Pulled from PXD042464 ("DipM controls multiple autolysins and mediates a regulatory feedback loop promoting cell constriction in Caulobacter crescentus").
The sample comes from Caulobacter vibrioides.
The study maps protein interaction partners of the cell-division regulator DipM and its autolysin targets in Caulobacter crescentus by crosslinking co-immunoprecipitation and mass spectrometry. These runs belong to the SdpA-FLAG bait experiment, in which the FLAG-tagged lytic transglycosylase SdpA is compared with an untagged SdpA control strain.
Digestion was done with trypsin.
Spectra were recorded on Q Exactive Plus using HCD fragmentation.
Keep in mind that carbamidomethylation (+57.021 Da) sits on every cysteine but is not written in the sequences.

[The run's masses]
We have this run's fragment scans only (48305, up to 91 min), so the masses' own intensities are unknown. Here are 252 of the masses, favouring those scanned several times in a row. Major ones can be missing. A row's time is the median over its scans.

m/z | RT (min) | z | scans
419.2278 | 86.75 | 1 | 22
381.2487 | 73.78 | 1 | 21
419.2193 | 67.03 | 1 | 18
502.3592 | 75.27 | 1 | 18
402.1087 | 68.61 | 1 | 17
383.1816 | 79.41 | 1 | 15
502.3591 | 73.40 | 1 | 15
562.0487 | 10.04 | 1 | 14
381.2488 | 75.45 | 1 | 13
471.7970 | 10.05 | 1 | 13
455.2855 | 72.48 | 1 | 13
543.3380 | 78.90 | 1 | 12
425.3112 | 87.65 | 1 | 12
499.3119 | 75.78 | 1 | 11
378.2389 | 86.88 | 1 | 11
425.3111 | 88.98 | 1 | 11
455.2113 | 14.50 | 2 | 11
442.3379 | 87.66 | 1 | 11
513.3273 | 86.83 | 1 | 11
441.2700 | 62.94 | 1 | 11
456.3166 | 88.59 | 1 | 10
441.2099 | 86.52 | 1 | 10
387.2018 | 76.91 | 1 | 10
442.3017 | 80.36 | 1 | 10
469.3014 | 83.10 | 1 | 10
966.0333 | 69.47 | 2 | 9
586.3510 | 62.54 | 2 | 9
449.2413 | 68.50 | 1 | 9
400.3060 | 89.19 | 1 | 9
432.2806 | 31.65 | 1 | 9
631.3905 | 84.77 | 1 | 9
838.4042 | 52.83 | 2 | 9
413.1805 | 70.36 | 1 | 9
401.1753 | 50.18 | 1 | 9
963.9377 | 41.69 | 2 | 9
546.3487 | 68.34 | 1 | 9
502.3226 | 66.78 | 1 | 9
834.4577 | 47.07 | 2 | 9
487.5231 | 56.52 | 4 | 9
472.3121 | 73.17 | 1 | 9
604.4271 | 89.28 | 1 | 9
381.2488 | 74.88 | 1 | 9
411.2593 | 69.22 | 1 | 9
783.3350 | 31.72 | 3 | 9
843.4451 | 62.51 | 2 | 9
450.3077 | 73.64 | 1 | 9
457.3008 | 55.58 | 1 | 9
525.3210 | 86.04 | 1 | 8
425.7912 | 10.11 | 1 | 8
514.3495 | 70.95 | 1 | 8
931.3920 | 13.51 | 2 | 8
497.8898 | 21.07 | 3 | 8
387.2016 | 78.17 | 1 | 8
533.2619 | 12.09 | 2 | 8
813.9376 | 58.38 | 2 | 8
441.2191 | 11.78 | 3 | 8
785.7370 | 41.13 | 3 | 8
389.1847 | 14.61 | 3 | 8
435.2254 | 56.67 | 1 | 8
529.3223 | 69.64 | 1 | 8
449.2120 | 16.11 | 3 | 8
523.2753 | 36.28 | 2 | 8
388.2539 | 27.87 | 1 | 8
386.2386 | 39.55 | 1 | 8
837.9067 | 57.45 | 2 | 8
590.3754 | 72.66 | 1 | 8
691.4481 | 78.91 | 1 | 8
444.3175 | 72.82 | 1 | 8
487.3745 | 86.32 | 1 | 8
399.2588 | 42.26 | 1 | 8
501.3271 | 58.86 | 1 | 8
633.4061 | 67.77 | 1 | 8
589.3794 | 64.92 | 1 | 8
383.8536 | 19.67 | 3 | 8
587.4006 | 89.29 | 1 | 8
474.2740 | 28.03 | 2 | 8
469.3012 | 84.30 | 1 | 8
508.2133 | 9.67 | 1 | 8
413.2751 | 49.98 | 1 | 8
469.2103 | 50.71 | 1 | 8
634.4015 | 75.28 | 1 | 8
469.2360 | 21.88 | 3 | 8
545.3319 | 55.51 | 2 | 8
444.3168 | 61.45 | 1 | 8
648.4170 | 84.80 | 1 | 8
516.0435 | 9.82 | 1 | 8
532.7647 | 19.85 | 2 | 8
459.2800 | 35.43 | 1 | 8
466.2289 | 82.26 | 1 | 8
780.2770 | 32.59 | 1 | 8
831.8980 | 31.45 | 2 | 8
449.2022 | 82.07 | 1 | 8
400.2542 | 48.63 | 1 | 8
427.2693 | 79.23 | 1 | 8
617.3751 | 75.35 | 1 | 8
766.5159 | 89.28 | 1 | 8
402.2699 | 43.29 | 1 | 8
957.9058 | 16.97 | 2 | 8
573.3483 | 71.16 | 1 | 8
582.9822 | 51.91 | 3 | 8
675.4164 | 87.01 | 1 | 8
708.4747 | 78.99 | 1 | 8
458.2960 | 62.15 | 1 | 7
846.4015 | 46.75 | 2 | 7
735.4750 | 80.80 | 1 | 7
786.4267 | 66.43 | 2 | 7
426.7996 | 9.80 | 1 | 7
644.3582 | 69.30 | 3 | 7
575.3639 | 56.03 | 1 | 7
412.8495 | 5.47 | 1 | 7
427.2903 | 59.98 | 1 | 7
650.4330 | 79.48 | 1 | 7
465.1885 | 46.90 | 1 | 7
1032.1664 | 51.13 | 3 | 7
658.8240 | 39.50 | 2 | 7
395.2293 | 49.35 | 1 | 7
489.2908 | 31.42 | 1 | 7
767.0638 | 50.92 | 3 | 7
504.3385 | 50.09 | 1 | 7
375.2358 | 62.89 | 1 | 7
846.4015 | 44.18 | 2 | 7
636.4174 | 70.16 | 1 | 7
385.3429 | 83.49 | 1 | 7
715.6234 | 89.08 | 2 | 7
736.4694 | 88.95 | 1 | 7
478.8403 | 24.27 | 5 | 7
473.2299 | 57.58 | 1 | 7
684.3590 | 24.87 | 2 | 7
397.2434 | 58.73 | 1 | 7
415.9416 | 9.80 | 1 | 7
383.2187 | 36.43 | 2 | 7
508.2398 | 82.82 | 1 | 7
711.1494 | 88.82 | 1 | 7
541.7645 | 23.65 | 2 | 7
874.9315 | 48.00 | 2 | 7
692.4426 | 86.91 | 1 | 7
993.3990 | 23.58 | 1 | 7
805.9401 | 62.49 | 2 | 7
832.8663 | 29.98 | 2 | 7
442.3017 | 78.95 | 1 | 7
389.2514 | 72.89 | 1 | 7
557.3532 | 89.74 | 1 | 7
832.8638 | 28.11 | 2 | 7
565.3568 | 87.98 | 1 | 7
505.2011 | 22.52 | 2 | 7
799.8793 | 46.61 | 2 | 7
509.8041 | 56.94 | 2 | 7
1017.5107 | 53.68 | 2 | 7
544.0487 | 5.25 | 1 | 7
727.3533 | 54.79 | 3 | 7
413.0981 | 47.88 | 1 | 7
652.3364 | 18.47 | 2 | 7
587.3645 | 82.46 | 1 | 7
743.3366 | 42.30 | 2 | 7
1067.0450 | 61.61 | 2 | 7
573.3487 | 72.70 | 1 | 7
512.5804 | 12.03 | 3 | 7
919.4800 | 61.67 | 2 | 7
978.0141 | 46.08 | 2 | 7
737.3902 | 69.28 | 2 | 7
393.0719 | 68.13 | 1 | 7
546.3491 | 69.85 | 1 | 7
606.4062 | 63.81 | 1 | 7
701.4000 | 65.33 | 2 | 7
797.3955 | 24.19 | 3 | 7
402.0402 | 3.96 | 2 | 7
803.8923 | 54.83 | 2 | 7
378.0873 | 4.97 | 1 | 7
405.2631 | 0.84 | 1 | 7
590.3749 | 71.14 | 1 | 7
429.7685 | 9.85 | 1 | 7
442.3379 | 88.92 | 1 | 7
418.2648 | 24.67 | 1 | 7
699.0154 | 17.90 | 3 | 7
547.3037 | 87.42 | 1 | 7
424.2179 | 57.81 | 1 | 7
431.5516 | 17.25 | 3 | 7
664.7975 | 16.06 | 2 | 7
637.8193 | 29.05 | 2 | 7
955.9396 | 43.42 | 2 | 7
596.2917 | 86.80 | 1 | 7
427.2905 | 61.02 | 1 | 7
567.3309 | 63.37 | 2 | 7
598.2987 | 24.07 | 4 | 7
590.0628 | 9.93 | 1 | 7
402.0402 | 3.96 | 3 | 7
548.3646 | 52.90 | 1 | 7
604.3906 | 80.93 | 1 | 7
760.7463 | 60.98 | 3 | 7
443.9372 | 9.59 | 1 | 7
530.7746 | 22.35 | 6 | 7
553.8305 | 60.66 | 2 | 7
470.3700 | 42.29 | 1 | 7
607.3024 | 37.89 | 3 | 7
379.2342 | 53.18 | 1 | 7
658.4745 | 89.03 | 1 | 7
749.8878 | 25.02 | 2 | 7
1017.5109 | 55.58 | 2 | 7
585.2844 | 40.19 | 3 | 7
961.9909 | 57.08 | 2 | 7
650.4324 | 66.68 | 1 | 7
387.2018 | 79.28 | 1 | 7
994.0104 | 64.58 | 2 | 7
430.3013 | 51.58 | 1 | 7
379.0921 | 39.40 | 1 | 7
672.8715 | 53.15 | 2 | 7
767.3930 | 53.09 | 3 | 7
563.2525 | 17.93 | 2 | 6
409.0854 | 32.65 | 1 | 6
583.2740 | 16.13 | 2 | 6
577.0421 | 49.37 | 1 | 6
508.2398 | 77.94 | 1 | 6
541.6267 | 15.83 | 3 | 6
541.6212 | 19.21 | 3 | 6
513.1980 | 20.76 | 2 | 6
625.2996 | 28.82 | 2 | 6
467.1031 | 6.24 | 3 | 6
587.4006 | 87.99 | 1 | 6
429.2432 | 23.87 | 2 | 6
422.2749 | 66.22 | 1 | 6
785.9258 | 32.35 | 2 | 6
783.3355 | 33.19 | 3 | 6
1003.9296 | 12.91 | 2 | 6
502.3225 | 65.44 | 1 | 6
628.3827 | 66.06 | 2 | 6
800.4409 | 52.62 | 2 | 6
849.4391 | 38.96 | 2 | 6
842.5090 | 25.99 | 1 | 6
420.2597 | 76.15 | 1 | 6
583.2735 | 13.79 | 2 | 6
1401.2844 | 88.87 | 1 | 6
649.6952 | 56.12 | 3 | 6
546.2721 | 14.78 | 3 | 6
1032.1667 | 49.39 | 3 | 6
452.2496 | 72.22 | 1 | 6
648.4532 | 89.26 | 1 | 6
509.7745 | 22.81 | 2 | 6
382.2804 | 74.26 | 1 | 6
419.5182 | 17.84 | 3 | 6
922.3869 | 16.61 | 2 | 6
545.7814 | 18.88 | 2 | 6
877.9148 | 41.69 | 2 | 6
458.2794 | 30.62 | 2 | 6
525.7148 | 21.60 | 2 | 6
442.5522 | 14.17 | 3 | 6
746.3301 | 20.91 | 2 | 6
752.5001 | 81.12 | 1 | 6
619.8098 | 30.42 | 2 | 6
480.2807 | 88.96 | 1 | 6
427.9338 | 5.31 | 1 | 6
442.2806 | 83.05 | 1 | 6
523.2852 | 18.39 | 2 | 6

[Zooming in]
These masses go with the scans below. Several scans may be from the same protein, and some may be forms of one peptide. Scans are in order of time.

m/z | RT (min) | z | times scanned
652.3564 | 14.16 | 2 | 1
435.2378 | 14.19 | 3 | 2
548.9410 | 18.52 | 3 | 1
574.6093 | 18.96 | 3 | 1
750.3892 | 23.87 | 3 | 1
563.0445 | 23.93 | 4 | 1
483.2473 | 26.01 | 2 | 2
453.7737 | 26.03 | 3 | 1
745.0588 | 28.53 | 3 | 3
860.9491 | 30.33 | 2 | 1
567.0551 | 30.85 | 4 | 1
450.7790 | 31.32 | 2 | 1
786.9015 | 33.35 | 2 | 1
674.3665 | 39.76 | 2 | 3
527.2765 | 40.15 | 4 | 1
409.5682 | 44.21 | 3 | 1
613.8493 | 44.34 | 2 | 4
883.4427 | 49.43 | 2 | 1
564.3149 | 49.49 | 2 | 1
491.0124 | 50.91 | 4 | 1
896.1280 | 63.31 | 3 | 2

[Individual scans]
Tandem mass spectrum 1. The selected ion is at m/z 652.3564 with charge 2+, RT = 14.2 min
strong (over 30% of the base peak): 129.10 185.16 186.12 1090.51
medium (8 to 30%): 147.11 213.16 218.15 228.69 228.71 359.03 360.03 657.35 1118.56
Fragment annotation: 147.11 -> y1 +K | 218.15 -> y2 +A | 657.35 -> y7 | 1118.56 -> y11 | 186.12 -> b2 +GK | 129.10 -> y1-H2O
Proposed peptides:
* GKGKFEGLGPDAK	0.90
From: Succinate--CoA ligase [ADP-forming] subunit beta (sucC, B8GYZ1)

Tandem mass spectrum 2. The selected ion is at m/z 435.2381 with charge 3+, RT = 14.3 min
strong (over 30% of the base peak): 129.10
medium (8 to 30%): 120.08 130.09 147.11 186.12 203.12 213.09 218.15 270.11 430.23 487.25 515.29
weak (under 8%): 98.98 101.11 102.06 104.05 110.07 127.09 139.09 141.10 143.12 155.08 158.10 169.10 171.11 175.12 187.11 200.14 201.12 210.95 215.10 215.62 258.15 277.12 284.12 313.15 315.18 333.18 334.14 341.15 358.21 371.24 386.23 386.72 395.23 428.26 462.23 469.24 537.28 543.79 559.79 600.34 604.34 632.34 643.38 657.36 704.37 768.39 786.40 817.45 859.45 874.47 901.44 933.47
Same neutral mass as scan 1, in a different charge state and at about the same time. The peaks in common include scan 1's b2, y1, y2 and y7.
Fragment annotation: 147.11 -> y1 +K | 218.15 -> y2 +A | 333.18 -> y3 +D | 430.23 -> y4 +P | 215.62 -> y4^2 | 487.25 -> y5 +G | 600.34 -> y6 +L | 657.36 -> y7 +G | 786.40 -> y8 +E | 933.47 -> y9 +F | 559.79 -> y11^2 +GK | 186.12 -> b2 +GK | 371.24 -> b4 +GK | 704.37 -> b7 +FEG | 817.45 -> b8 +L | 874.47 -> b9 +G | 543.79 -> b11^2 +PD | 129.10 -> y1-H2O | 130.09 -> y1-NH3 | 200.14 -> y2-H2O | 201.12 -> y2-NH3 | 469.24 -> y5-H2O | 768.39 -> y8-H2O | 169.10 -> b2-NH3 | 315.18 -> b6-H2O^2 | 270.11 -> internal GPD | 284.12 -> internal PDA | 334.14 -> internal FEG | 341.15 -> internal GPDA | 462.23 -> internal GKFE | 101.11 -> imm. K | 102.06 -> imm. E | 120.08 -> imm. F
Proposed peptides:
* GKGKFEGLGPDAK	0.99
From: Succinate--CoA ligase [ADP-forming] subunit beta (sucC, B8GYZ1)

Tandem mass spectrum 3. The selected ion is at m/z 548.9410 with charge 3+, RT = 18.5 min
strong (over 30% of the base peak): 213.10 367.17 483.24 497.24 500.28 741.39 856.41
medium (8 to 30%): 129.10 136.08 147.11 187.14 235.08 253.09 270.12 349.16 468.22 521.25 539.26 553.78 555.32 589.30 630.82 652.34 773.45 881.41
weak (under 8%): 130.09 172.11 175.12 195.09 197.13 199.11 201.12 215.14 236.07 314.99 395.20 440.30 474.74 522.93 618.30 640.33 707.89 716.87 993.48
Fragment annotation: 213.10 -> y2 +HG | 270.12 -> y3 +G | 367.17 -> y4 +P | 468.22 -> y5 +T | 652.34 -> y7 +LA | 395.20 -> y8^2 +H | 440.30 -> b4 | 555.32 -> b5 +D | 741.39 -> b7 +AD | 856.41 -> b8 +D | 993.48 -> b9 +H | 497.24 -> b9^2 | 553.78 -> b10^2 +L | 589.30 -> b11^2 +A | 716.87 -> b14^2 +TPG | 195.09 -> y2-H2O | 349.16 -> y4-H2O | 521.25 -> y6-H2O | 630.82 -> b12-H2O^2 | 199.11 -> internal TP | 253.09 -> internal DH
Proposed peptides:
* RLVADADDHLATPGHG	0.99
From: Uncharacterized protein (CCNA_00887, A0A0H3C818)

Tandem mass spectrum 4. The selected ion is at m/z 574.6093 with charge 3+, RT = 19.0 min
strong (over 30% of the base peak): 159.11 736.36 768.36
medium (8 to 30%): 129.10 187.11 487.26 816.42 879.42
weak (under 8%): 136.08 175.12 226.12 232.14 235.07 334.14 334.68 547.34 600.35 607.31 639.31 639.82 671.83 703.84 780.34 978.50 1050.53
Fragment annotation: 175.12 -> y1 +R | 232.14 -> y2 +G | 703.84 -> y12^2 | 768.36 -> y13^2 +E | 187.11 -> b2 +SV | 671.83 -> y12-CH4SO^2 | 736.36 -> y13-CH4SO^2 | 159.11 -> a2
Proposed peptides:
* SVEEVRSNAEEM[Oxidation]LGR	0.90
From: Succinate--CoA ligase [ADP-forming] subunit beta (sucC, B8GYZ1)

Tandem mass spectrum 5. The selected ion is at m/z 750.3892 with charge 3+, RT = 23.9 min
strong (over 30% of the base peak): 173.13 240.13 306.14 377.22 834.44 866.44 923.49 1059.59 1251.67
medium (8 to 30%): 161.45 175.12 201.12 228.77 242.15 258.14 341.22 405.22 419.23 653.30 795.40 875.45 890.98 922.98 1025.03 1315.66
Fragment annotation: 175.12 -> y1 +R | 1315.66 -> y11 | 866.44 -> y16^2 | 922.98 -> y17^2 +L | 1025.03 -> y19^2 +GF | 201.12 -> b2 +VT | 258.14 -> b3 +G | 405.22 -> b4 +F | 1251.67 -> y11-CH4SO | 834.44 -> y16-CH4SO^2 | 890.98 -> y17-CH4SO^2 | 240.13 -> b3-H2O | 173.13 -> a2 | 377.22 -> a4 | 306.14 -> internal TGF | 419.23 -> internal TGFL | 923.49 -> y17^2 isotope
Proposed peptides:
* VTGFLGSGSKPM[Oxidation]PVSEKEVQR	0.90
From: Transcription termination/antitermination protein NusG (nusG, A0A0H3CCY8)

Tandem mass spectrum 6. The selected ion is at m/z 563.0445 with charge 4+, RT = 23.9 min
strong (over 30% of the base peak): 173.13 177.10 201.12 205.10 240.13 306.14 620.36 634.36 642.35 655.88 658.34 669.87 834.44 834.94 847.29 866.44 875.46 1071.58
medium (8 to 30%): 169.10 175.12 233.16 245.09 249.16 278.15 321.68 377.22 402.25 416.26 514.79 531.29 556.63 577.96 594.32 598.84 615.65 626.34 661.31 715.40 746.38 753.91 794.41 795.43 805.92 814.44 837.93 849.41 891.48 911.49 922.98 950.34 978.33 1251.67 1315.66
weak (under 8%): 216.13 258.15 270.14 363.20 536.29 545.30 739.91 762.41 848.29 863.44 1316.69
The same neutral mass as scan 5, in a different charge state and at about the same time. Shared peaks include scan 5's b2, b3, y1, y11, y16^2 and y17^2.
Fragment annotation: 175.12 -> y1 +R | 402.25 -> y3 +VQ | 531.29 -> y4 +E | 875.46 -> y7 +SEK | 1071.58 -> y9 +PV | 536.29 -> y9^2 | 1315.66 -> y11 +PM[Oxidation] | 658.34 -> y11^2 | 794.41 -> y14^2 +GSK | 837.93 -> y15^2 +S | 866.44 -> y16^2 +G | 577.96 -> y16^3 | 922.98 -> y17^2 +L | 615.65 -> y17^3 | 201.12 -> b2 +VT | 258.15 -> b3 +G | 642.35 -> y5-NH3 | 321.68 -> y5-NH3^2 | 1251.67 -> y11-CH4SO | 626.34 -> y11-CH4SO^2 | 762.41 -> y14-CH4SO^2 | 834.44 -> y16-CH4SO^2 | 240.13 -> b3-H2O | 173.13 -> a2 | 177.10 -> internal GF-CO | 205.10 -> internal GF | 216.13 -> internal SK | 245.09 -> internal PM[Oxidation] | 306.14 -> internal TGF | 834.94 -> y16-CH4SO^2 isotope
Proposed peptides:
* VTGFLGSGSKPM[Oxidation]PVSEKEVQR	0.99
From: Transcription termination/antitermination protein NusG (nusG, A0A0H3CCY8)

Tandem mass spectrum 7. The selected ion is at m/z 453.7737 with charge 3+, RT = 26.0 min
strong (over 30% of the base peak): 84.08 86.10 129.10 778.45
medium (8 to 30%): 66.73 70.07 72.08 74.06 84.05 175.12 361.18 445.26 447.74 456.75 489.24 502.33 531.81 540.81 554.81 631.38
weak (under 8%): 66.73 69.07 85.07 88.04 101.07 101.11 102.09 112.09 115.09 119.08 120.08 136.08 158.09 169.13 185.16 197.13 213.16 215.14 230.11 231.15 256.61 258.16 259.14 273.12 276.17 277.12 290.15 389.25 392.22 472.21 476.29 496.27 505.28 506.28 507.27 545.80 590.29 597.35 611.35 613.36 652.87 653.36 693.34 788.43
Fragment annotation: -
Proposed peptides: not identified

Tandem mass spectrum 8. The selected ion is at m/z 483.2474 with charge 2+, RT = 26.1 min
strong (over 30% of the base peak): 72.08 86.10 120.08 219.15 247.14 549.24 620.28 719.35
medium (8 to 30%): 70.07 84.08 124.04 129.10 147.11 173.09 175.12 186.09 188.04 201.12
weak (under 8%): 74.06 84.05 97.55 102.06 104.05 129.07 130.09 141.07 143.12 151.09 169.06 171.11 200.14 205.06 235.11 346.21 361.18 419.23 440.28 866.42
Fragment annotation: 175.12 -> y1 +R | 361.18 -> y3 +GE | 549.24 -> y5 +GM | 620.28 -> y6 +A | 719.35 -> y7 +V | 866.42 -> y8 +F | 247.14 -> b2 +VF | 346.21 -> b3 +V | 219.15 -> a2 | 129.07 -> internal AG | 143.12 -> internal VA-CO | 171.11 -> internal VA | 72.08 -> imm. V | 84.05 -> imm. E-H2O | 102.06 -> imm. E | 104.05 -> imm. M | 120.08 -> imm. F
Proposed peptides:
* VFVAGMGER	0.99
From: Outer membrane protein (CCNA_00201, A0A0H3C5D4)

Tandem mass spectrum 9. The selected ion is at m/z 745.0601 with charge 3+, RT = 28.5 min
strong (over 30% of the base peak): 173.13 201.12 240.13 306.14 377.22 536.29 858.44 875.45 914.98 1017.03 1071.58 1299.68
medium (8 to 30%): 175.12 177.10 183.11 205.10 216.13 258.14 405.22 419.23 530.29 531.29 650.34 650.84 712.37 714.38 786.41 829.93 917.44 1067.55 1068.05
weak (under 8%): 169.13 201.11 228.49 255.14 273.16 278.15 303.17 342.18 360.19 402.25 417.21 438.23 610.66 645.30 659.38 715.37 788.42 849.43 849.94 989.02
Compared with scan 5, the neutral mass is about 15.99 Da lighter. The peaks in common include scan 5's b2, b3, b4 and y1. Shifted by that mass, divided by the ion's charge: scan 5's y11 to 1299.68, y16^2 to 858.44, y17^2 to 914.98, y19^2 to 1017.03.
Fragment annotation: 175.12 -> y1 +R | 303.17 -> y2 +Q | 402.25 -> y3 +V | 531.29 -> y4 +E | 659.38 -> y5 +K | 788.42 -> y6 +E | 875.45 -> y7 +S | 438.23 -> y7^2 | 1071.58 -> y9 +PV | 536.29 -> y9^2 | 1299.68 -> y11 +PM | 650.34 -> y11^2 | 714.38 -> y12^2 +K | 786.41 -> y14^2 +GS | 829.93 -> y15^2 +S | 858.44 -> y16^2 +G | 914.98 -> y17^2 +L | 1017.03 -> y19^2 +GF | 1067.55 -> y20^2 +T | 201.12 -> b2 +VT | 258.14 -> b3 +G | 405.22 -> b4 +F | 849.43 -> y16-H2O^2 | 183.11 -> b2-H2O | 240.13 -> b3-H2O | 173.13 -> a2 | 377.22 -> a4 | 177.10 -> internal GF-CO | 205.10 -> internal GF | 216.13 -> internal SK | 306.14 -> internal TGF | 360.19 -> internal SGSK
Proposed peptides:
* VTGFLGSGSKPMPVSEKEVQR	0.99
From: Transcription termination/antitermination protein NusG (nusG, A0A0H3CCY8)

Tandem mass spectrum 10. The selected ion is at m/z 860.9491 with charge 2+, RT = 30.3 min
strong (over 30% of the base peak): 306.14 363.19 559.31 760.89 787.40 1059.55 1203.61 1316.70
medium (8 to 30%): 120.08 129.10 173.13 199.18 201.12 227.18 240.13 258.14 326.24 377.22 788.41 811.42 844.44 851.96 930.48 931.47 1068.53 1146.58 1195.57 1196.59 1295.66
Compared with scan 9, the neutral mass is about 512.27 Da lighter. Recurring here: that scan's b2 and b3. Shifted by that mass, divided by the ion's charge: that scan's y7 to 363.19 (y3 here), y9 to 559.31 (y5 here), y11 to 787.40 (y7 here), y19^2 to 760.89 (y15^2 here), y20^2 to 811.42 (y16^2 here).
Fragment annotation: 363.19 -> y3 +SEK | 559.31 -> y5 +PV | 787.40 -> y7 +PM | 1059.55 -> y10 +GSK | 1146.58 -> y11 +S | 1203.61 -> y12 +G | 1316.70 -> y13 +L | 760.89 -> y15^2 +GF | 811.42 -> y16^2 +T | 201.12 -> b2 +VT | 258.14 -> b3 +G | 129.10 -> y1-H2O | 240.13 -> b3-H2O | 173.13 -> a2 | 851.96 -> precursor-H2O^2 | 306.14 -> internal TGF | 120.08 -> imm. F
Proposed peptides:
* VTGFLGSGSKPMPVSEK	0.99
From: Transcription termination/antitermination protein NusG (nusG, A0A0H3CCY8)

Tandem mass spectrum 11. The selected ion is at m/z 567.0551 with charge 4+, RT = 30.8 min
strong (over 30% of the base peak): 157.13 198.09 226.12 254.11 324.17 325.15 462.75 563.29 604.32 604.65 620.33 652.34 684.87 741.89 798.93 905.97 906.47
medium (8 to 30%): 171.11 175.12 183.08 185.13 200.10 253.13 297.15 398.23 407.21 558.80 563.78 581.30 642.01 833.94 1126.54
Fragment annotation: 398.23 -> y6^2 | 462.75 -> y7^2 +E | 1126.54 -> y9 +SD | 563.78 -> y9^2 | 620.33 -> y10^2 +L | 741.89 -> y12^2 +DK | 833.94 -> y14^2 +AL | 905.97 -> y16^2 +GS | 604.32 -> y16^3 | 642.01 -> y17^3 +I | 200.10 -> b2 +QA | 183.08 -> b2-NH3 | 253.13 -> b3-H2O | 254.11 -> b3-NH3 | 324.17 -> b4-H2O | 325.15 -> b4-NH3 | 581.30 -> b7-H2O | 652.34 -> b8-H2O | 157.13 -> internal AI-CO | 171.11 -> internal IG | 185.13 -> internal AI | 604.65 -> y16^3 isotope | 906.47 -> y16^2 isotope
Proposed peptides:
* QAAAIGSALDKLSDEHRNQLK	0.90
From: Serine--tRNA ligase (serS, B8GX53)

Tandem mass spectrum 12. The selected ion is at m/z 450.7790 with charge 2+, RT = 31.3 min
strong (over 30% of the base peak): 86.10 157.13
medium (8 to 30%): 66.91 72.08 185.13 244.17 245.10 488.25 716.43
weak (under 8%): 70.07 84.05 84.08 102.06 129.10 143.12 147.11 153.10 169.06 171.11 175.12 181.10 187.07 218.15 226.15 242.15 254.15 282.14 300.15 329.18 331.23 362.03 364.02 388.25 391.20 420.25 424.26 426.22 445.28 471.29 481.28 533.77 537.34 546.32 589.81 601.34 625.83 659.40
Fragment annotation: 147.11 -> y1 +K | 218.15 -> y2 +A | 331.23 -> y3 +L | 388.25 -> y4 +G | 445.28 -> y5 +G | 546.32 -> y6 +T | 659.40 -> y7 +L | 716.43 -> y8 +G | 185.13 -> b2 +AL | 242.15 -> b3 +G | 129.10 -> y1-H2O | 157.13 -> a2 | 143.12 -> internal LG-CO | 171.11 -> internal LG | 329.18 -> internal GLTG | 84.08 -> imm. K-NH3 | 86.10 -> imm. L/I
Proposed peptides:
* ALGLTGGLAK	0.99
From: Succinate--CoA ligase [ADP-forming] subunit beta (sucC, B8GYZ1)
Looks chimeric with: EGLLPM[Oxidation]PK (2+), giving 187.07 -> b2 | 244.17 -> y2 | 300.15 -> b3 | 391.20 -> y3 | 488.25 -> y4 | 601.34 -> y5

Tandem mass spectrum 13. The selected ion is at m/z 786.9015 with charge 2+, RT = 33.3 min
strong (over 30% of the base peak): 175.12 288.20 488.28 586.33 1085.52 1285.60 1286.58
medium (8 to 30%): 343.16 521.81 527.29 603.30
Fragment annotation: 175.12 -> y1 +R | 288.20 -> y2 +L | 488.28 -> y4 +AE | 521.81 -> y9^2 | 586.33 -> y10^2 +E | 1085.52 -> b11 | 1285.60 -> b13 +AE
Proposed peptides:
* SGAADEAVRLDAELR	0.90
From: Serine--tRNA ligase (serS, B8GX53)

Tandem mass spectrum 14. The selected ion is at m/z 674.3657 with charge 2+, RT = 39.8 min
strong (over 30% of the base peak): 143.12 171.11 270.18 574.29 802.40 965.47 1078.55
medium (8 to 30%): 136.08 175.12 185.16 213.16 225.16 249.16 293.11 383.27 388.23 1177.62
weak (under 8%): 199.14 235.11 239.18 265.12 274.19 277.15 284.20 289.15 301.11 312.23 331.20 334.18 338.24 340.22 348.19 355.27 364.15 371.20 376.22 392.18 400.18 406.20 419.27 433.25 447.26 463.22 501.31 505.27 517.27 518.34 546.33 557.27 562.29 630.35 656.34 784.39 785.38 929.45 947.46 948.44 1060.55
Fragment annotation: 175.12 -> y1 +R | 274.19 -> y2 +V | 388.23 -> y3 +N | 517.27 -> y4 +E | 574.29 -> y5 +G | 802.40 -> y7 +EV | 965.47 -> y8 +Y | 1078.55 -> y9 +L | 1177.62 -> y10 +V | 171.11 -> b2 +AV | 270.18 -> b3 +V | 383.27 -> b4 +L | 546.33 -> b5 +Y | 371.20 -> y3-NH3 | 557.27 -> y5-NH3 | 656.34 -> y6-NH3 | 784.39 -> y7-H2O | 785.38 -> y7-NH3 | 947.46 -> y8-H2O | 948.44 -> y8-NH3 | 1060.55 -> y9-H2O | 143.12 -> a2 | 355.27 -> a4 | 185.16 -> internal VL-CO | 199.14 -> internal VV | 213.16 -> internal VL | 249.16 -> internal LY-CO | 265.12 -> internal YE-CO | 277.15 -> internal LY | 293.11 -> internal YE | 301.11 -> internal GEN | 312.23 -> internal VVL | 376.22 -> internal VLY | 392.18 -> internal YEV | 400.18 -> internal VGEN | 406.20 -> internal LYE | 505.27 -> internal VLYE | 136.08 -> imm. Y
Proposed peptides:
* AVVLYEVGENVR	0.99
From: Transcription termination/antitermination protein NusG (nusG, A0A0H3CCY8)

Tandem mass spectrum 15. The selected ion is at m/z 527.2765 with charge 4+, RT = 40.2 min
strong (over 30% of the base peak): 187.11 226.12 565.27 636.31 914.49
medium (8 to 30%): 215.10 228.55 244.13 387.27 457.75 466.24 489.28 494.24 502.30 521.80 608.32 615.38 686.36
Fragment annotation: 387.27 -> y3 +LVR | 502.30 -> y4 +D | 615.38 -> y5 +L | 914.49 -> y8 +PSD | 457.75 -> y8^2 | 521.80 -> y9^2 +K | 686.36 -> y12^2 +DVD | 494.24 -> b5 | 565.27 -> b6 +A | 636.31 -> b7 +A | 466.24 -> b10-H2O^2 | 608.32 -> a7 | 187.11 -> internal VD-CO | 215.10 -> internal VD | 244.13 -> internal DK
Proposed peptides:
* AHDGLAAVDVDKPSDLDLVR	0.90
From: MobA-like NTP transferase domain protein (CCNA_01211, A0A0H3C7K8)

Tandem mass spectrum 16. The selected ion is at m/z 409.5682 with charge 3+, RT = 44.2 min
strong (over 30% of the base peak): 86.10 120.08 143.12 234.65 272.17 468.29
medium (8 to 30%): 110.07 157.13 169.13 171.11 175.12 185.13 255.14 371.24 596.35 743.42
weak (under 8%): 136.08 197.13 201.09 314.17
Fragment annotation: 175.12 -> y1 +R | 272.17 -> y2 +P | 371.24 -> y3 +V | 468.29 -> y4 +P | 234.65 -> y4^2 | 596.35 -> y6 +GA | 743.42 -> y7 +F | 171.11 -> b2 +AV | 255.14 -> y2-NH3 | 143.12 -> a2 | 157.13 -> internal LA-CO | 169.13 -> internal PV-CO | 185.13 -> internal LA | 197.13 -> internal PV | 201.09 -> internal AE | 314.17 -> internal LAE | 86.10 -> imm. L/I | 120.08 -> imm. F
Proposed peptides:
* AVLAEFGAPVPR	0.99
From: Succinate--CoA ligase [ADP-forming] subunit beta (sucC, B8GYZ1)

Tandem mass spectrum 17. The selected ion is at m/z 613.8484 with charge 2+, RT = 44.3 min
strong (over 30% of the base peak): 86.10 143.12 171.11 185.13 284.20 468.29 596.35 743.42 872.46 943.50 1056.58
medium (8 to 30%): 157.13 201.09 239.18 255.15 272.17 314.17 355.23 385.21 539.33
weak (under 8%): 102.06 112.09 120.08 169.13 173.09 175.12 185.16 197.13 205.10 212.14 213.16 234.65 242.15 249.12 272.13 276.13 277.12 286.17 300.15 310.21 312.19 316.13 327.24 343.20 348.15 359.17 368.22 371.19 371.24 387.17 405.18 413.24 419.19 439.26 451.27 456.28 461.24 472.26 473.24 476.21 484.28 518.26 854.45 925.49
The same neutral mass as scan 16, at another charge and at about the same time. The peaks in common include that scan's b2, y1, y2, y3, y4, y6 and y7.
Fragment annotation: 175.12 -> y1 +R | 272.17 -> y2 +P | 371.24 -> y3 +V | 468.29 -> y4 +P | 539.33 -> y5 +A | 596.35 -> y6 +G | 743.42 -> y7 +F | 872.46 -> y8 +E | 943.50 -> y9 +A | 472.26 -> y9^2 | 1056.58 -> y10 +L | 171.11 -> b2 +AV | 284.20 -> b3 +L | 355.23 -> b4 +A | 484.28 -> b5 +E | 255.15 -> y2-NH3 | 451.27 -> y4-NH3 | 854.45 -> y8-H2O | 925.49 -> y9-H2O | 143.12 -> a2 | 327.24 -> a4 | 456.28 -> a5 | 157.13 -> internal LA-CO | 169.13 -> internal PV-CO | 173.09 -> internal AE-CO | 185.13 -> internal LA | 185.16 -> internal VL-CO | 197.13 -> internal PV | 201.09 -> internal AE | 205.10 -> internal FG | 213.16 -> internal VL | 249.12 -> internal EF-CO | 276.13 -> internal FGA | 277.12 -> internal EF | 314.17 -> internal LAE | 348.15 -> internal AEF | 405.18 -> internal AEFG | 413.24 -> internal VLAE | 461.24 -> internal LAEF | 86.10 -> imm. L/I | 102.06 -> imm. E | 112.09 -> imm. R-NH3 | 120.08 -> imm. F
Proposed peptides:
* AVLAEFGAPVPR	0.99
From: Succinate--CoA ligase [ADP-forming] subunit beta (sucC, B8GYZ1)

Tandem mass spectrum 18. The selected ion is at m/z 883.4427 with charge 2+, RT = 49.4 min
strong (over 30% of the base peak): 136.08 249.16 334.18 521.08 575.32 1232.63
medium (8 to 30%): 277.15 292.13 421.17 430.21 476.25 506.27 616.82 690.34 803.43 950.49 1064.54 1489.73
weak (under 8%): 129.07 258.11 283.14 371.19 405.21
Fragment annotation: 476.25 -> y6 | 575.32 -> y7 +V | 690.34 -> y8 +D | 803.43 -> y9 +L | 950.49 -> y10 +F | 1064.54 -> y11 +N | 1232.63 -> y13 +PA | 616.82 -> y13^2 | 1489.73 -> y16 +GAE | 277.15 -> b2 +LY | 334.18 -> b3 +G | 405.21 -> b4 +A | 249.16 -> a2 | 129.07 -> internal GA | 258.11 -> internal GAE | 283.14 -> internal PAN | 292.13 -> internal YGA | 421.17 -> internal YGAE | 430.21 -> internal PANF | 136.08 -> imm. Y
Proposed peptides:
* LYGAEPANFLDVGGGASK	0.99
From: Succinate--CoA ligase [ADP-forming] subunit beta (sucC, B8GYZ1)

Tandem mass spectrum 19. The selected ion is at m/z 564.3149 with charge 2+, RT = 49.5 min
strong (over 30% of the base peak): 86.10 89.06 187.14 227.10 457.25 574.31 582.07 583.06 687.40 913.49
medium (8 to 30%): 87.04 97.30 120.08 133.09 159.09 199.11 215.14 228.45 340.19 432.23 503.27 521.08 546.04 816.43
Fragment annotation: 432.23 -> y3 +WAR | 503.27 -> y4 +A | 574.31 -> y5 +A | 687.40 -> y6 +I | 816.43 -> y7 +E | 913.49 -> y8 +P | 457.25 -> y8^2 | 215.14 -> b2 +TL | 187.14 -> a2 | 199.11 -> internal PE-CO | 227.10 -> internal PE | 86.10 -> imm. L/I | 159.09 -> imm. W
Proposed peptides:
* TLPEIAAWAR	0.99
From: DUF1289 domain-containing protein (CCNA_01366, A0A0H3C6C6)

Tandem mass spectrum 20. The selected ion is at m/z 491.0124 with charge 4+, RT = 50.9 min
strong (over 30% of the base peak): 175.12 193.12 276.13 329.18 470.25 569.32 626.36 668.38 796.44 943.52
Fragment annotation: 175.12 -> y1 +R | 470.25 -> y4 +ASH | 569.32 -> y5 +V | 668.38 -> y6 +V | 796.44 -> y7 +Q | 943.52 -> y8 +F | 276.13 -> internal FQ
Proposed peptides:
* AKDYIAAGDIFQVVASHR	0.90
From: Anthranilate synthase component 1 (trpE, A0A0H3C9J6)

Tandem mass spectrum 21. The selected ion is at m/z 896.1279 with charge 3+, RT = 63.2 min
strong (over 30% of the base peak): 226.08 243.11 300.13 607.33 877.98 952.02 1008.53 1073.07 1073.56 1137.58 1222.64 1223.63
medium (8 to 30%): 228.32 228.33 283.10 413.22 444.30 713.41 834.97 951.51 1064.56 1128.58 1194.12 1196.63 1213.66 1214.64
Fragment annotation: 444.30 -> y3 +IRR | 1213.66 -> y10 | 607.33 -> y10^2 | 713.41 -> y12^2 +LV | 877.98 -> y15^2 +SEI | 951.51 -> y16^2 +F | 1008.53 -> y17^2 +N | 1073.07 -> y18^2 +E | 1137.58 -> y19^2 +E | 1194.12 -> y20^2 +L | 1222.64 -> y21^2 +G | 243.11 -> b2 +NQ | 300.13 -> b3 +G | 413.22 -> b4 +L | 1196.63 -> y10-NH3 | 1064.56 -> y18-NH3^2 | 1128.58 -> y19-H2O^2 | 226.08 -> b2-NH3 | 283.10 -> b3-NH3 | 952.02 -> y16^2 isotope | 1073.56 -> y18^2 isotope
Proposed peptides:
* NQGLEENFSEILVPTEDVVEIRR	0.90
From: Transcription termination/antitermination protein NusG (nusG, A0A0H3CCY8)

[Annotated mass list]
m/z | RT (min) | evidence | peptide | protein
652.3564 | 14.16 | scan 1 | GKGKFEGLGPDAK | sucC
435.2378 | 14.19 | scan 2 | GKGKFEGLGPDAK | sucC
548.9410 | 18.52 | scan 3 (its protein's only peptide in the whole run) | RLVADADDHLATPGHG | Uncharacterized protein (A0A0H3C818) (rests on one peptide)
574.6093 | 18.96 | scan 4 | SVEEVRSNAEEM[Oxidation]LGR | sucC
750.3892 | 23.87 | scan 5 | VTGFLGSGSKPM[Oxidation]PVSEKEVQR | nusG
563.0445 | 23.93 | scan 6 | VTGFLGSGSKPM[Oxidation]PVSEKEVQR | nusG
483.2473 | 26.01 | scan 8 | VFVAGMGER | Outer membrane protein (A0A0H3C5D4)
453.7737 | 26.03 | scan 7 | not assigned | -
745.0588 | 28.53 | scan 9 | VTGFLGSGSKPMPVSEKEVQR | nusG
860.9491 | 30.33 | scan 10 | VTGFLGSGSKPMPVSEK | nusG
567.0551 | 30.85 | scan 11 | QAAAIGSALDKLSDEHRNQLK | serS
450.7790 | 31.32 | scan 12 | ALGLTGGLAK | sucC
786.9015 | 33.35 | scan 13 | SGAADEAVRLDAELR | serS
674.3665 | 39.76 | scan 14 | AVVLYEVGENVR | nusG
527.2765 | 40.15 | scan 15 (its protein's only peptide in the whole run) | AHDGLAAVDVDKPSDLDLVR | MobA-like NTP transferase domain protein (A0A0H3C7K8) (rests on one peptide)
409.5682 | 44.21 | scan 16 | AVLAEFGAPVPR | sucC
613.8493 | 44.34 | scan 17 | AVLAEFGAPVPR | sucC
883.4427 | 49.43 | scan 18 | LYGAEPANFLDVGGGASK | sucC
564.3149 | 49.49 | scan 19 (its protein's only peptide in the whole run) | TLPEIAAWAR | DUF1289 domain-containing protein (A0A0H3C6C6) (rests on one peptide)
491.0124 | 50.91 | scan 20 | AKDYIAAGDIFQVVASHR | trpE
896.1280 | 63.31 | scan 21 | NQGLEENFSEILVPTEDVVEIRR | nusG

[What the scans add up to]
- Scans 1, 2, 4, 12, 16, 17 and 18: 5 peptides of Succinate--CoA ligase [ADP-forming] subunit beta (sucC, B8GYZ1). These scans cover residues 10-21, 55-67, 75-89, 176-185 and 288-305 of its 399 residues.
- Scans 5, 6, 9, 10, 14 and 21: 4 peptides of Transcription termination/antitermination protein NusG (nusG, A0A0H3CCY8). These scans cover residues 36-58, 93-113 and 127-138 of its 185 residues.
- Scans 11 and 13: 2 peptides of Serine--tRNA ligase (serS, B8GX53). These scans cover residues 24-38 and 241-261 of its 482 residues.